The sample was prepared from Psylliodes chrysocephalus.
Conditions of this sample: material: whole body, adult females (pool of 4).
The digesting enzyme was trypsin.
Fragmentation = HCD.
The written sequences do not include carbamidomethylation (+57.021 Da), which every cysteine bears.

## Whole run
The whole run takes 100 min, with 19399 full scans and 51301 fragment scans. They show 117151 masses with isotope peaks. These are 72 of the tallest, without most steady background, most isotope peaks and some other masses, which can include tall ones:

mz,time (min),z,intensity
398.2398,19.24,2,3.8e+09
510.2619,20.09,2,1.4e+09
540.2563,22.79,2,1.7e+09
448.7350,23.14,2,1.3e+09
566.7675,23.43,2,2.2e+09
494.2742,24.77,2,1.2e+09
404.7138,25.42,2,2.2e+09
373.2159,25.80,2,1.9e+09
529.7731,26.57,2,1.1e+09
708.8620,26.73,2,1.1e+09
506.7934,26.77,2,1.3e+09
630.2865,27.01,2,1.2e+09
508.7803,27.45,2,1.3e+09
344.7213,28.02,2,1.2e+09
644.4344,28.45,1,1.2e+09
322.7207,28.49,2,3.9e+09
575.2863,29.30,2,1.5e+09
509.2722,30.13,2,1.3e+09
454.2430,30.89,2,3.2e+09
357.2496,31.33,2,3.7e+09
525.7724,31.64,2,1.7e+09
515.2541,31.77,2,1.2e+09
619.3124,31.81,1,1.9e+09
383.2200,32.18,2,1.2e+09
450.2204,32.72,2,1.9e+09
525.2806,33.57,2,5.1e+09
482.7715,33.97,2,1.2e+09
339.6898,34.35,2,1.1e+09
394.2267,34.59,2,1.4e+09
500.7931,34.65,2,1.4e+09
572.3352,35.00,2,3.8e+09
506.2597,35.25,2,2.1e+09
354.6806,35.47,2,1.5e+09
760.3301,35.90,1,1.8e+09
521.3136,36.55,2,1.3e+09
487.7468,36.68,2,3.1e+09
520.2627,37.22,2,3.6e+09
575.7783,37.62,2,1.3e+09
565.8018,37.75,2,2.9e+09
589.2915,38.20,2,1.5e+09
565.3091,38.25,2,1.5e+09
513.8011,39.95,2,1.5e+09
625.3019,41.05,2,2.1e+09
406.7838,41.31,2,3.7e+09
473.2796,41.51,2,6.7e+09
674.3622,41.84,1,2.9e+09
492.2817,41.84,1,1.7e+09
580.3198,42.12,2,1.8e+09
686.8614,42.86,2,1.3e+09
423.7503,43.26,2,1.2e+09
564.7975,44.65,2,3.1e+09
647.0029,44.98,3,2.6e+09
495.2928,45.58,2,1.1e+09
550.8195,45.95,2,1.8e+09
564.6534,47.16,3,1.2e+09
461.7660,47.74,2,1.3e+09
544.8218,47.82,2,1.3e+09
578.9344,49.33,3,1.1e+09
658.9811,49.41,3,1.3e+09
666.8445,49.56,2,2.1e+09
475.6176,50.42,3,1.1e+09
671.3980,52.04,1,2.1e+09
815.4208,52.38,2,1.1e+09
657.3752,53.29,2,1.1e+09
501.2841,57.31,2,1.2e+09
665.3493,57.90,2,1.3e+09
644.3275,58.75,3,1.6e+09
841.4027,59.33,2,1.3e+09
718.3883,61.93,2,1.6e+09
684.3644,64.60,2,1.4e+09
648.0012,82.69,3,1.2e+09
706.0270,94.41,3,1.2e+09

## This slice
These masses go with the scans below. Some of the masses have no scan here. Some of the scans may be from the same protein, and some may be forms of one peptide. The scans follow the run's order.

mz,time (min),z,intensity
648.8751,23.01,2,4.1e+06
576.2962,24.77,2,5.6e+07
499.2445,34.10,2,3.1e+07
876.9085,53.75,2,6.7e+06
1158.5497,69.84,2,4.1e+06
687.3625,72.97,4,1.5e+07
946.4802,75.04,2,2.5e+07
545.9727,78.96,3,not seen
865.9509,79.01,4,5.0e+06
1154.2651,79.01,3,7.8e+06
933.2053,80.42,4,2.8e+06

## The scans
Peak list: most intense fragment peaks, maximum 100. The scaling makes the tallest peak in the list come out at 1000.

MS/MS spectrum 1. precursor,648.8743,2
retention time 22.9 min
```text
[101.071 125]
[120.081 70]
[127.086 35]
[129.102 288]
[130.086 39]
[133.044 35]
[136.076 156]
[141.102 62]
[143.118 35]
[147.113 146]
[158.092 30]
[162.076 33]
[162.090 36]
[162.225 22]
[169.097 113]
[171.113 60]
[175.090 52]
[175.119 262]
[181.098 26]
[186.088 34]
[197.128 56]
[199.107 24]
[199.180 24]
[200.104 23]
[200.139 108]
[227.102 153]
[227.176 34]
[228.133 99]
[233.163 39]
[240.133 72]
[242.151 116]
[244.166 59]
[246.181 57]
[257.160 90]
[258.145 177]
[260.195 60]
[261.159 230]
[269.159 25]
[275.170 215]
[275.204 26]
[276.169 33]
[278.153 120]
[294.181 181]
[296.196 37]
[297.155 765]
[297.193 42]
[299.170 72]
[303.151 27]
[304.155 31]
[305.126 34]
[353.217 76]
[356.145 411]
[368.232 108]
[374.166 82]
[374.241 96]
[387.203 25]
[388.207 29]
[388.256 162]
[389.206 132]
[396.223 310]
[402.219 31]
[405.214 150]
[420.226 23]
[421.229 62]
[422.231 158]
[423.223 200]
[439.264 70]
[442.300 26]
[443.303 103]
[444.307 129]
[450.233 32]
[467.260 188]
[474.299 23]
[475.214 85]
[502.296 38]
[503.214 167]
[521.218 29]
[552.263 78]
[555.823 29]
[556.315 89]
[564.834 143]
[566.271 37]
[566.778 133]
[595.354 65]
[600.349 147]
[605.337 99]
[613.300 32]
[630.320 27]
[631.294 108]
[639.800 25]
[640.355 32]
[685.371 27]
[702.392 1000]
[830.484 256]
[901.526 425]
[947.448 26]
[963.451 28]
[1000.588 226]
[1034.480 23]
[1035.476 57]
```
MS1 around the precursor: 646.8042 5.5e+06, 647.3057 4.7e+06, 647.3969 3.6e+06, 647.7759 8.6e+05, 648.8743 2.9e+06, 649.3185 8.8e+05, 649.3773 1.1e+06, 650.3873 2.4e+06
Possible identities:
  PAQVAKPPSFVR, 0.99
Protein: C-CAP/cofactor C-like domain-containing protein (PSYICH_LOCUS6507, A0A9P0CT59)
Marked peaks: 101.07 (immonium Q), 120.08 (immonium F), 141.10 (a2), 143.12 (int VA-CO), 158.09 (y1-NH3), 169.10 (b2), 171.11 (int VA), 175.12 (y1), 200.10 (int AQ), 200.14 (int AK), 228.13 (int QV), 257.16 (y2-NH3), 269.16 (a3), 297.16 (b3), 297.19 (int AKP), 299.17 (int AQV), 368.23 (a4), 396.22 (b4), 439.26 (a5), 450.23 (b5-NH3), 467.26 (b5), 555.82 (y10-H2O 2+), 556.32 (y10-NH3 2+), 564.83 (y10 2+), 595.35 (b6), 600.35 (y11 2+), 605.34 (y5), 640.36 (parent-NH3 2+), 685.37 (y6-NH3), 702.39 (y6), 830.48 (y7), 901.53 (y8), 1000.59 (y9)

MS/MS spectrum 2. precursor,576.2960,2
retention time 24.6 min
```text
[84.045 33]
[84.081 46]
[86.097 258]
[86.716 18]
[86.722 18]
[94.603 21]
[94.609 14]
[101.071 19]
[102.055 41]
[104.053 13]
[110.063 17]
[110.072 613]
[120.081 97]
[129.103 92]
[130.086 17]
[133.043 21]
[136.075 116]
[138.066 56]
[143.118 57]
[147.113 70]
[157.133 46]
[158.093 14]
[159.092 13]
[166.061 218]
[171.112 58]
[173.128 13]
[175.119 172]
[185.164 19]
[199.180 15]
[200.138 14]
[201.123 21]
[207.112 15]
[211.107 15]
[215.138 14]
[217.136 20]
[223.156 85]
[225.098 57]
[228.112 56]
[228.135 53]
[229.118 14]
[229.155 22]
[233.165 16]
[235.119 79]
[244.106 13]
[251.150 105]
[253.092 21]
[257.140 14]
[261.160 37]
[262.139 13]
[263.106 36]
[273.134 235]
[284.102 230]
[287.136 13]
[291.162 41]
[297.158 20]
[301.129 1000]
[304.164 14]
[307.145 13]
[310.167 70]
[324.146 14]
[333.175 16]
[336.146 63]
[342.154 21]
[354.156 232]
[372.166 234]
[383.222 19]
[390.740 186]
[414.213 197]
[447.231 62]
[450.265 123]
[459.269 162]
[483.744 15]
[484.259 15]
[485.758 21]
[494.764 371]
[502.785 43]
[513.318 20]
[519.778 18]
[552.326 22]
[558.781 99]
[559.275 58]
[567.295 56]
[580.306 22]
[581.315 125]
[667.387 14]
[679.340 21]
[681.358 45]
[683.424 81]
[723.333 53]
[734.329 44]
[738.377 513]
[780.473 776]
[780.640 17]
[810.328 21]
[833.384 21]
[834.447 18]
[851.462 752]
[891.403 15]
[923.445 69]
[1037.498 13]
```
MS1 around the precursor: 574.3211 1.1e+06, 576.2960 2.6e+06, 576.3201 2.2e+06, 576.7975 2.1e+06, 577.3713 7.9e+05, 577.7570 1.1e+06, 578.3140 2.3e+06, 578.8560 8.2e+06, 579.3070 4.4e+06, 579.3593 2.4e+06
Possible identities:
  INSITLDSCK at M+1, 0.40
Protein: C-CAP/cofactor C-like domain-containing protein (PSYICH_LOCUS6507, A0A9P0CT59), if the peptide is right
Marked peaks: 84.08 (immonium K-NH3), 86.10 (immonium L/I), 129.10 (y1-H2O), 130.09 (y1-NH3), 133.04 (immonium C(cam)), 147.11 (y1), 200.14 (a2), 211.11 (b2-NH3), 228.14 (b2), 297.16 (b3-H2O), 307.15 (y2), 723.33 (y6), 923.45 (y8), 1037.50 (y9)

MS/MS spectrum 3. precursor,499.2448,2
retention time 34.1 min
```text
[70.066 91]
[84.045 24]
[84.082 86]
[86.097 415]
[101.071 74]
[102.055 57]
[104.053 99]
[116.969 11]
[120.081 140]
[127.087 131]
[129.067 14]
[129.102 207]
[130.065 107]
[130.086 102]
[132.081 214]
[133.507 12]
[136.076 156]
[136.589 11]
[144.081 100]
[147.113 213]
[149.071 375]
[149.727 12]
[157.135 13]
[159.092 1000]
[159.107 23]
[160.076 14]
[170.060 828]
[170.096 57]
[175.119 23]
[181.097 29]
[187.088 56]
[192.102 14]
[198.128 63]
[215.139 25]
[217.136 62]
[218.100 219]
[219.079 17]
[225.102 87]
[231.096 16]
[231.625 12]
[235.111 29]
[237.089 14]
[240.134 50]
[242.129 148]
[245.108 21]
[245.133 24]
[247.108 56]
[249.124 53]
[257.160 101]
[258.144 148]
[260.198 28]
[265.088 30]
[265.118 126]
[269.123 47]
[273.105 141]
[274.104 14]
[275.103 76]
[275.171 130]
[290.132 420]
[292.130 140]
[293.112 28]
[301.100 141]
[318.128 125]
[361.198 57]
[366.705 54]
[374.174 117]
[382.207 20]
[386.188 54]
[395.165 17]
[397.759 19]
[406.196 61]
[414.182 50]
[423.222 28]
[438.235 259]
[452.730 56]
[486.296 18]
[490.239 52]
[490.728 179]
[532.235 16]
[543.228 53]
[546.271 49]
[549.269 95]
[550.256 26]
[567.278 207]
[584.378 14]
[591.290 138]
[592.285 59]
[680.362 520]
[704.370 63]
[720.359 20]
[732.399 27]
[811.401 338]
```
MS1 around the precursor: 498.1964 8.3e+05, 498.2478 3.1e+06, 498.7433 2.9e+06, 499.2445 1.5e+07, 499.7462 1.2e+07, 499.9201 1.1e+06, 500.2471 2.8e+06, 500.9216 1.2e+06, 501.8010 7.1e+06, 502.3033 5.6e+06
Possible identities:
  WMIEYQK, 0.99
Protein: C-CAP/cofactor C-like domain-containing protein (PSYICH_LOCUS6507, A0A9P0CT59)
Marked peaks: 84.05 (immonium E-H2O), 84.08 (immonium K-NH3), 86.10 (immonium L/I), 101.07 (immonium Q), 102.06 (immonium E), 104.05 (immonium M), 129.10 (y1-H2O), 130.09 (y1-NH3), 136.08 (immonium Y), 147.11 (y1), 159.09 (immonium W), 217.14 (int MI-CO), 245.13 (int MI), 257.16 (y2-H2O), 258.14 (y2-NH3), 265.12 (int EY-CO), 275.10 (int EY-H2O), 275.17 (y2), 290.13 (a2), 292.13 (int YQ), 293.11 (int EY), 318.13 (b2), 374.17 (int MIE), 406.20 (int IEY), 438.24 (y3), 490.24 (parent-H2O 2+), 490.73 (parent-NH3 2+), 549.27 (y4-H2O), 550.26 (y4-NH3), 567.28 (y4), 680.36 (y5), 811.40 (y6)

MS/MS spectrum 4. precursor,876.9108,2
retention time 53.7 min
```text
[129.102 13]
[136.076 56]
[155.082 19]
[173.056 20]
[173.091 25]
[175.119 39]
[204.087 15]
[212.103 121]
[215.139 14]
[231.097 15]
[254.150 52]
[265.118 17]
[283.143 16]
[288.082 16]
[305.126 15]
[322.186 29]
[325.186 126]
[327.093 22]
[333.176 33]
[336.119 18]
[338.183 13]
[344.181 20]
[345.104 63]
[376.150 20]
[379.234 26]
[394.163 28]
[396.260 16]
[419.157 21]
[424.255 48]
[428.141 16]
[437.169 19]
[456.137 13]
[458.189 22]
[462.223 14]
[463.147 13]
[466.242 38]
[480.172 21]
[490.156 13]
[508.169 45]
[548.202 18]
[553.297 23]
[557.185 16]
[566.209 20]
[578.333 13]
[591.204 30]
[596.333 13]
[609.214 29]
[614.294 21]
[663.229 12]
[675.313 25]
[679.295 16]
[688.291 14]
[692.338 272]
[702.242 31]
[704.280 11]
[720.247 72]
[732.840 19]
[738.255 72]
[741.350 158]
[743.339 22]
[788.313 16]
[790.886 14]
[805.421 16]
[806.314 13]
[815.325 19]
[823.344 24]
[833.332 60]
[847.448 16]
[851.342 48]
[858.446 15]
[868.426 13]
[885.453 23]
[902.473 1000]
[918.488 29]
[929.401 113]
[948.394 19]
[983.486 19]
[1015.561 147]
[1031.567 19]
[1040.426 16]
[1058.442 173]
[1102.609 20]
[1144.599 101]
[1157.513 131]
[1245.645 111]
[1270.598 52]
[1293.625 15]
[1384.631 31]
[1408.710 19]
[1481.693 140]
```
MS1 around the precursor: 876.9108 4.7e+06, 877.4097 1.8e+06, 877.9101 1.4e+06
Possible identities:
  GDGDYTEIPIPEQYR, 0.99
Protein: C-CAP/cofactor C-like domain-containing protein (PSYICH_LOCUS6507, A0A9P0CT59)
Marked peaks: 136.08 (immonium Y), 173.06 (b2), 175.12 (y1), 231.10 (int TE), 265.12 (int YT), 288.08 (int DGD), 327.09 (b4-H2O), 336.12 (int GDY), 338.18 (y2), 344.18 (int TEI), 345.10 (b4), 376.15 (int YTE-H2O), 394.16 (int YTE), 437.17 (int GDYT), 466.24 (y3), 480.17 (a5), 490.16 (b5-H2O), 508.17 (b5), 591.20 (b6-H2O), 609.21 (b6), 675.31 (y5-NH3), 692.34 (y5), 720.25 (b7-H2O), 738.26 (b7), 790.89 (y13 2+), 805.42 (y6), 823.34 (a8), 833.33 (b8-H2O), 851.34 (b8), 885.45 (y7-NH3), 902.47 (y7), 948.39 (b9), 1015.56 (y8), 1144.60 (y9), 1245.65 (y10), 1408.71 (y11)
Likely interfering peptide: ATVPNLVEGEEYEFR (2+), giving 173.09 (b2), 322.19 (y2), 614.29 (y4), 743.34 (y5), 929.40 (y7), 1058.44 (y8), 1157.51 (y9), 1270.60 (y10), 1384.63 (y11), 1481.69 (y12)

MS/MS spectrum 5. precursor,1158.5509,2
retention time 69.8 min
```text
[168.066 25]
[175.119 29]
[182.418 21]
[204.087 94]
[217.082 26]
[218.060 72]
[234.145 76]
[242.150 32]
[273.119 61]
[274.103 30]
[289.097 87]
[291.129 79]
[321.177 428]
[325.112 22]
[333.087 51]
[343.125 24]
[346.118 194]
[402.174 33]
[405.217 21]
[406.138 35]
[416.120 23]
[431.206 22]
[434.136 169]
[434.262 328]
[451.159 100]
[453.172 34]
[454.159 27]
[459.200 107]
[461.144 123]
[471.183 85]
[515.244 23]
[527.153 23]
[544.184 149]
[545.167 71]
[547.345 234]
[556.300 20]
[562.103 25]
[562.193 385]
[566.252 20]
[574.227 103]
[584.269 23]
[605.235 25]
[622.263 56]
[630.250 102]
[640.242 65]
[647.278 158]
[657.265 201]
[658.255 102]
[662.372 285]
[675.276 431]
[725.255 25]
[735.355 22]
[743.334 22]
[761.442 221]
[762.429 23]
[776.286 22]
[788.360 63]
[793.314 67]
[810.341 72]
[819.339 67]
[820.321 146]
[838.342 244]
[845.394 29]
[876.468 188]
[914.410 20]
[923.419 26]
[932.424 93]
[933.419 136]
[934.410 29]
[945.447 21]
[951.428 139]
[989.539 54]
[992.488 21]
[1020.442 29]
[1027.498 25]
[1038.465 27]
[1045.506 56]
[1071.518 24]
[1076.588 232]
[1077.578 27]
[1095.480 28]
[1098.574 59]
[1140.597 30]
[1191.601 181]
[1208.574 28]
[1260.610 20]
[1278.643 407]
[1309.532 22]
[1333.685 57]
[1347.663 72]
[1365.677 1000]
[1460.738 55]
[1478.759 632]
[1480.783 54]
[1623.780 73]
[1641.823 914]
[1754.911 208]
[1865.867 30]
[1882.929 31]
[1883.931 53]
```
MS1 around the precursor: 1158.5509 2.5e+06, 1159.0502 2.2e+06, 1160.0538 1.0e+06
Possible identities:
  TDGCQIYLSSDSLDVDIISSK, 0.99
Protein: C-CAP/cofactor C-like domain-containing protein (PSYICH_LOCUS6507, A0A9P0CT59)
Marked peaks: 217.08 (b2), 218.06 (int GC), 234.15 (y2), 242.15 (int QI), 274.10 (b3), 289.10 (int CQ), 321.18 (y3), 333.09 (int DGC), 346.12 (int GCQ), 405.22 (int QIY), 406.14 (a4), 416.12 (b4-H2O), 434.14 (b4), 434.26 (y4), 459.20 (int GCQI), 461.14 (int DGCQ), 544.18 (b5-H2O), 545.17 (b5-NH3), 547.35 (y5), 562.19 (b5), 647.28 (a6), 657.27 (b6-H2O), 658.26 (b6-NH3), 662.37 (y6), 675.28 (b6), 761.44 (y7), 810.34 (a7), 838.34 (b7), 876.47 (y8), 933.42 (b8-H2O), 951.43 (b8), 1020.44 (b9-H2O), 1038.47 (b9), 1076.59 (y10), 1191.60 (y11), 1278.64 (y12), 1309.53 (b12-H2O), 1347.66 (y13-H2O), 1365.68 (y13), 1460.74 (y14-H2O), 1478.76 (y14), 1641.82 (y15), 1754.91 (y16)

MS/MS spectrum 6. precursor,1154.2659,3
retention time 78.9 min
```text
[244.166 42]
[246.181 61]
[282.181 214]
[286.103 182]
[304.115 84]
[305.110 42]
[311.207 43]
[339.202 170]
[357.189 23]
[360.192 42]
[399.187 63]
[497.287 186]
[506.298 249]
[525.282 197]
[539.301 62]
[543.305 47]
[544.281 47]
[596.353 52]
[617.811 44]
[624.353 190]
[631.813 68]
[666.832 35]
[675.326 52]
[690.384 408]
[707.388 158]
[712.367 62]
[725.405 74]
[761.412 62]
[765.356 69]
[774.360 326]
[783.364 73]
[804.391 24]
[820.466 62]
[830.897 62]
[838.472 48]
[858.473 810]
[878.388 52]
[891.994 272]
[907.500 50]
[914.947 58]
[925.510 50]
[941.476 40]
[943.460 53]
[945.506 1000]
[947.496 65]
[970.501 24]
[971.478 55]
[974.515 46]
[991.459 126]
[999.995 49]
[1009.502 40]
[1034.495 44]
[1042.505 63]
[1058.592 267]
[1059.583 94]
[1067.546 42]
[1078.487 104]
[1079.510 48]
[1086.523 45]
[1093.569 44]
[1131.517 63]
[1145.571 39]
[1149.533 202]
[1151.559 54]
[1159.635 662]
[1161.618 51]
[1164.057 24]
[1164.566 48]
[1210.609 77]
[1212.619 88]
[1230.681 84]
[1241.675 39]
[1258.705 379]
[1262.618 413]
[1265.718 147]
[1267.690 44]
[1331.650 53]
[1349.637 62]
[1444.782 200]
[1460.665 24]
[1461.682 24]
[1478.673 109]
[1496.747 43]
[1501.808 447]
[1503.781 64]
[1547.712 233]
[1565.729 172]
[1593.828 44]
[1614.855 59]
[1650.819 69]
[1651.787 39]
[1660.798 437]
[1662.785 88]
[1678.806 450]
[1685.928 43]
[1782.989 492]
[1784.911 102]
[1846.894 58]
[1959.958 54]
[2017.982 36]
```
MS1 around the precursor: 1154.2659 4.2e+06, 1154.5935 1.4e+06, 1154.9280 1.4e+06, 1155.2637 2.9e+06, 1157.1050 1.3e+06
Possible identities:
  TSQYFNHLSAISESIPALGWVTISPAPSPYVK, 0.99
Protein: C-CAP/cofactor C-like domain-containing protein (PSYICH_LOCUS6507, A0A9P0CT59)
Marked peaks: 246.18 (y2), 282.18 (int IPA), 286.10 (int SES-H2O), 304.12 (int SES), 339.20 (int PALG), 360.19 (int PYV), 506.30 (y4), 525.28 (int PALGW), 544.28 (int PSPYV), 624.35 (int PALGWV), 631.81 (b11 2+), 675.33 (b12 2+), 690.38 (y6), 761.41 (y7), 774.36 (b14-H2O 2+), 783.36 (b14 2+), 830.90 (b15-H2O 2+), 858.47 (y8), 878.39 (b7), 891.99 (y17 2+), 914.95 (b17-H2O 2+), 945.51 (y9), 971.48 (b18-H2O 2+), 991.46 (b8), 1000.00 (b19-H2O 2+), 1058.59 (y10), 1078.49 (b9), 1131.52 (b10-H2O), 1149.53 (b10), 1159.64 (y11), 1241.68 (y12-NH3), 1258.71 (y12), 1262.62 (b11), 1331.65 (b12-H2O), 1349.64 (b12), 1444.78 (y13), 1460.67 (b13-H2O), 1461.68 (b13-NH3), 1478.67 (b13), 1501.81 (y14), 1547.71 (b14-H2O), 1565.73 (b14), 1650.82 (a15), 1660.80 (b15-H2O), 1678.81 (b15), 1685.93 (y16), 1782.99 (y17), 1846.89 (b17), 1959.96 (b18)

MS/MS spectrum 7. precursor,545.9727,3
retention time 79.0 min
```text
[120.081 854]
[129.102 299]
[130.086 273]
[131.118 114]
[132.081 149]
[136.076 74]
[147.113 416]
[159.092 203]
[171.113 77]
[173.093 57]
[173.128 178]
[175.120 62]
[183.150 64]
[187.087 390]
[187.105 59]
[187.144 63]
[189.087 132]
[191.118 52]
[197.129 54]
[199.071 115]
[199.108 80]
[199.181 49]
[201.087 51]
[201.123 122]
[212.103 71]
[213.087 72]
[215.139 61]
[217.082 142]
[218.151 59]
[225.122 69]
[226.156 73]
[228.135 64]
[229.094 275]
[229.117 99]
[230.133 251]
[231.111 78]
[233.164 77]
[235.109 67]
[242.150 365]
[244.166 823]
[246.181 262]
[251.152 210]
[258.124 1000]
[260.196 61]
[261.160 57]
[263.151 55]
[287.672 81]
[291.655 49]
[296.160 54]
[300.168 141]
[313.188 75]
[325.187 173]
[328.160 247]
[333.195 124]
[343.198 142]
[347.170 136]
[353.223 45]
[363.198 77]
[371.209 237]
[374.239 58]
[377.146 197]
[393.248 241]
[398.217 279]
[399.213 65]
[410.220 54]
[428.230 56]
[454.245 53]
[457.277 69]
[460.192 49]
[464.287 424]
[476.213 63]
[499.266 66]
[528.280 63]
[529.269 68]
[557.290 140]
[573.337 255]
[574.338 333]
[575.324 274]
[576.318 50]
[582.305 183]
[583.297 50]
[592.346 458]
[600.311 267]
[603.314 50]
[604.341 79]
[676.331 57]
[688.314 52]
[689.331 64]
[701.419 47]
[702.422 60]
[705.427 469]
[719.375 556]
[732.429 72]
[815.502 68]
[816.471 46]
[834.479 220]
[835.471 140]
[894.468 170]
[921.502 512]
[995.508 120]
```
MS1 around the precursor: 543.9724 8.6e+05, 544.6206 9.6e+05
Possible identities:
  AWIQTLSELQAFVK at M+2, 0.99
Protein: C-CAP/cofactor C-like domain-containing protein (PSYICH_LOCUS6507, A0A9P0CT59)
Marked peaks: 120.08 (immonium F), 129.10 (y1-H2O), 130.09 (y1-NH3), 147.11 (y1), 159.09 (immonium W), 173.13 (int LS-CO), 187.14 (int TL-CO), 189.09 (int SE-CO), 197.13 (y3 2+), 199.07 (int SE-H2O), 201.12 (int LS), 215.14 (int TL), 217.08 (int SE), 230.13 (a2), 242.15 (int IQ), 246.18 (y2), 258.12 (b2), 300.17 (int WI), 313.19 (int LQA), 325.19 (int IQT-H2O), 343.20 (int IQT), 347.17 (int QAF), 353.22 (y6 2+), 371.21 (b3), 393.25 (y3), 428.23 (int WIQ), 464.29 (y4), 499.27 (b4), 575.32 (y5-NH3), 582.31 (b5-H2O), 592.35 (y5), 600.31 (b5), 705.43 (y6), 816.47 (y7-H2O), 834.48 (y7), 921.50 (y8)

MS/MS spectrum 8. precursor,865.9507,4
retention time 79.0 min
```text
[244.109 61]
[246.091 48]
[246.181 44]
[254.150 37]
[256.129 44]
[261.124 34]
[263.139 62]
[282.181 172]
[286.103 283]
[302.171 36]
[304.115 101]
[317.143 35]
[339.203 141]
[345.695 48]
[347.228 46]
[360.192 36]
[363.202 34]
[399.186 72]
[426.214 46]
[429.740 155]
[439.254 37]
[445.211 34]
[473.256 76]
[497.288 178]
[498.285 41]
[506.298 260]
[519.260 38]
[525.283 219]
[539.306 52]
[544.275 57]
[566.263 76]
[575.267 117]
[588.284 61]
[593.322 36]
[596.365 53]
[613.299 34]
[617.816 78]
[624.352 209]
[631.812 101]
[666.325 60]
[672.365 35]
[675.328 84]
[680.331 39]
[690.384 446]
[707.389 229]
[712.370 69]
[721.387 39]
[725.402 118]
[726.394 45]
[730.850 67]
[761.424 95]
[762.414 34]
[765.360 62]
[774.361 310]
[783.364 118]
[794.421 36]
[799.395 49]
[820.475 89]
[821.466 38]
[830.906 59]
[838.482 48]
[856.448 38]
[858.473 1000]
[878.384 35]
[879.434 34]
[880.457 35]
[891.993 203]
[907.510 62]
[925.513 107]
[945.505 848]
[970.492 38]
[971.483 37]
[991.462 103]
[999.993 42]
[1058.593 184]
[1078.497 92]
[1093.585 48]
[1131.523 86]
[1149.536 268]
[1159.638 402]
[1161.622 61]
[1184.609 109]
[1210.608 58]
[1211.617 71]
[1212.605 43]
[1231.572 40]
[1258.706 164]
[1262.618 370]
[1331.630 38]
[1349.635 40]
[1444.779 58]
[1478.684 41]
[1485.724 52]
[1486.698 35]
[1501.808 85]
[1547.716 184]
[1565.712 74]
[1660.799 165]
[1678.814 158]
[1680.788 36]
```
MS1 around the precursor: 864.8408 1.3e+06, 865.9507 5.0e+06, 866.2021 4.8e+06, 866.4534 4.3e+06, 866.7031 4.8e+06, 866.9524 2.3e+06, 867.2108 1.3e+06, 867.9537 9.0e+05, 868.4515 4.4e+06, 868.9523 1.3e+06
The same neutral mass as scan 6, at another charge and at about the same time. Shared peaks include that scan's y8, y9, y10, y11, y12, y13, y14 and y17 2+.
Possible identities:
  TSQYFNHLSAISESIPALGWVTISPAPSPYVK, 0.99
Protein: C-CAP/cofactor C-like domain-containing protein (PSYICH_LOCUS6507, A0A9P0CT59)
Marked peaks: 244.11 (int GW), 246.18 (y2), 256.13 (int SPA), 261.12 (int PY), 263.14 (int YV), 282.18 (int IPA), 286.10 (int SES-H2O), 302.17 (int TIS), 304.12 (int SES), 317.14 (b3), 339.20 (int PALG), 345.70 (y6 2+), 360.19 (int PYV), 429.74 (y8 2+), 445.21 (int PSPY), 473.26 (y9 2+), 506.30 (y4), 525.28 (int PALGW), 544.28 (int PSPYV), 566.26 (b10-H2O 2+), 575.27 (b10 2+), 613.30 (int PAPSPY), 624.35 (int PALGWV), 631.81 (b11 2+), 666.33 (b12-H2O 2+), 672.37 (y6-H2O), 675.33 (b12 2+), 690.38 (y6), 730.85 (b13-H2O 2+), 761.42 (y7), 774.36 (b14-H2O 2+), 783.36 (b14 2+), 830.91 (b15-H2O 2+), 858.47 (y8), 878.38 (b7), 879.43 (b16-H2O 2+), 891.99 (y17 2+), 945.51 (y9), 971.48 (b18-H2O 2+), 991.46 (b8), 999.99 (b19-H2O 2+), 1058.59 (y10), 1078.50 (b9), 1131.52 (b10-H2O), 1149.54 (b10), 1159.64 (y11), 1258.71 (y12), 1262.62 (b11), 1331.63 (b12-H2O), 1444.78 (y13), 1478.68 (b13), 1501.81 (y14), 1547.72 (b14-H2O), 1565.71 (b14), 1660.80 (b15-H2O), 1678.81 (b15)

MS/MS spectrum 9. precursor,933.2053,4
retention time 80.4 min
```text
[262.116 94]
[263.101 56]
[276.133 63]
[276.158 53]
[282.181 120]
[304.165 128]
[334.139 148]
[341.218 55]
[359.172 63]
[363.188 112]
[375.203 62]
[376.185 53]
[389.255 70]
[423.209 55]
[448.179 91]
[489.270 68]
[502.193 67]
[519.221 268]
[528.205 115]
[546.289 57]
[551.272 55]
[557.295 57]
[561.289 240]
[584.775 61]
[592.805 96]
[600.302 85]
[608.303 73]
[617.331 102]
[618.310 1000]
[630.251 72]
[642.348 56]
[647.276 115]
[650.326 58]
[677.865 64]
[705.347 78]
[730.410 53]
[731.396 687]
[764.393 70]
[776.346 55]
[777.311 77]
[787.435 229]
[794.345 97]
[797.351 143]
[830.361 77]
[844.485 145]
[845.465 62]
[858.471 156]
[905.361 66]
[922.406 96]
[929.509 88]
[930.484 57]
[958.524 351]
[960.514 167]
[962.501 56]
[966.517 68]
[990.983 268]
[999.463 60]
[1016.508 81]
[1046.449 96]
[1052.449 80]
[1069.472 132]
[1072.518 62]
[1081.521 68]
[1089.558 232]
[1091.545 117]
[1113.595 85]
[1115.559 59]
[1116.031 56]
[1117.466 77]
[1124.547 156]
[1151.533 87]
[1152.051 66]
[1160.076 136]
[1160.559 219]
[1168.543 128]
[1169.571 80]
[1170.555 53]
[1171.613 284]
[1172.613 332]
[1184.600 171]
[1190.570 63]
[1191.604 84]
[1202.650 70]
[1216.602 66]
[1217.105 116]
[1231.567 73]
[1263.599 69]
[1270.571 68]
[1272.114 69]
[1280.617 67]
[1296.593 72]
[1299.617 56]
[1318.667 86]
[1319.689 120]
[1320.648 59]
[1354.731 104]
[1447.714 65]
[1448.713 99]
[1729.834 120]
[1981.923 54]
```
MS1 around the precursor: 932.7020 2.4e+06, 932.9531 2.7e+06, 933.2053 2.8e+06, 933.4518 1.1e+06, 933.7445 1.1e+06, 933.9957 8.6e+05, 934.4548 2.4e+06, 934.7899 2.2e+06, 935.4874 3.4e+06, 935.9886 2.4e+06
Possible identities:
  DAFNAQFQFVQLASESSKPSNNDLMNLLGPTSEK at M+2, 0.99
Protein: C-CAP/cofactor C-like domain-containing protein (PSYICH_LOCUS6507, A0A9P0CT59)
Marked peaks: 276.13 (int QF), 276.16 (y2), 334.14 (b3), 341.22 (int VQL), 363.19 (y3), 375.20 (int QFV), 448.18 (b4), 502.19 (b5-NH3), 519.22 (b5), 528.21 (int PSNND), 561.29 (y5), 600.30 (y6-H2O), 618.31 (y6), 630.25 (b6-NH3), 647.28 (b6), 650.33 (y12-H2O 2+), 731.40 (y7), 776.35 (b7-H2O), 777.31 (b7-NH3), 794.35 (b7), 844.49 (y8), 905.36 (b8-NH3), 922.41 (b8), 958.52 (y9), 990.98 (b18-H2O 2+), 1016.51 (y19 2+), 1052.45 (b9-NH3), 1069.47 (b9), 1072.52 (y10-NH3), 1089.56 (y10), 1116.03 (y21-NH3 2+), 1124.55 (y21 2+), 1151.53 (b10-NH3), 1160.08 (y22 2+), 1168.54 (b10), 1202.65 (y11), 1216.60 (y23 2+), 1217.11 (y23 2+ 13C), 1263.60 (b23 2+), 1272.11 (y24-NH3 2+), 1280.62 (y24 2+), 1296.59 (b11), 1729.83 (y16), 1981.92 (b18-NH3)

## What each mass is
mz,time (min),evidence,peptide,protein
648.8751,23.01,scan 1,PAQVAKPPSFVR,C-CAP/cofactor C-like domain-containing protein (A0A9P0CT59)
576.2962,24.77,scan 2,INSITLDSCK at M+1 (only a guess),"C-CAP/cofactor C-like domain-containing protein (A0A9P0CT59), if the peptide is right"
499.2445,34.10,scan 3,WMIEYQK,C-CAP/cofactor C-like domain-containing protein (A0A9P0CT59)
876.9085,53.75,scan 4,GDGDYTEIPIPEQYR,C-CAP/cofactor C-like domain-containing protein (A0A9P0CT59)
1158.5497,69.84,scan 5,TDGCQIYLSSDSLDVDIISSK,C-CAP/cofactor C-like domain-containing protein (A0A9P0CT59)
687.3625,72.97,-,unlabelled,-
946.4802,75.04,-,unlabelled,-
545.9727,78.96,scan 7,AWIQTLSELQAFVK at M+2,C-CAP/cofactor C-like domain-containing protein (A0A9P0CT59)
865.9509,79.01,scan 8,TSQYFNHLSAISESIPALGWVTISPAPSPYVK,C-CAP/cofactor C-like domain-containing protein (A0A9P0CT59)
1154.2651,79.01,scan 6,TSQYFNHLSAISESIPALGWVTISPAPSPYVK,C-CAP/cofactor C-like domain-containing protein (A0A9P0CT59)
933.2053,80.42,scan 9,DAFNAQFQFVQLASESSKPSNNDLMNLLGPTSEK at M+2,C-CAP/cofactor C-like domain-containing protein (A0A9P0CT59)

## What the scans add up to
- Scans 1, 3, 4, 5, 6, 7, 8 and 9: 7 peptides of C-CAP/cofactor C-like domain-containing protein (PSYICH_LOCUS6507, A0A9P0CT59). These scans cover residues 37-70, 83-114, 144-157, 257-268, 273-279, 357-377 and 388-402 of its 420 residues. Scan 2 may belong here too.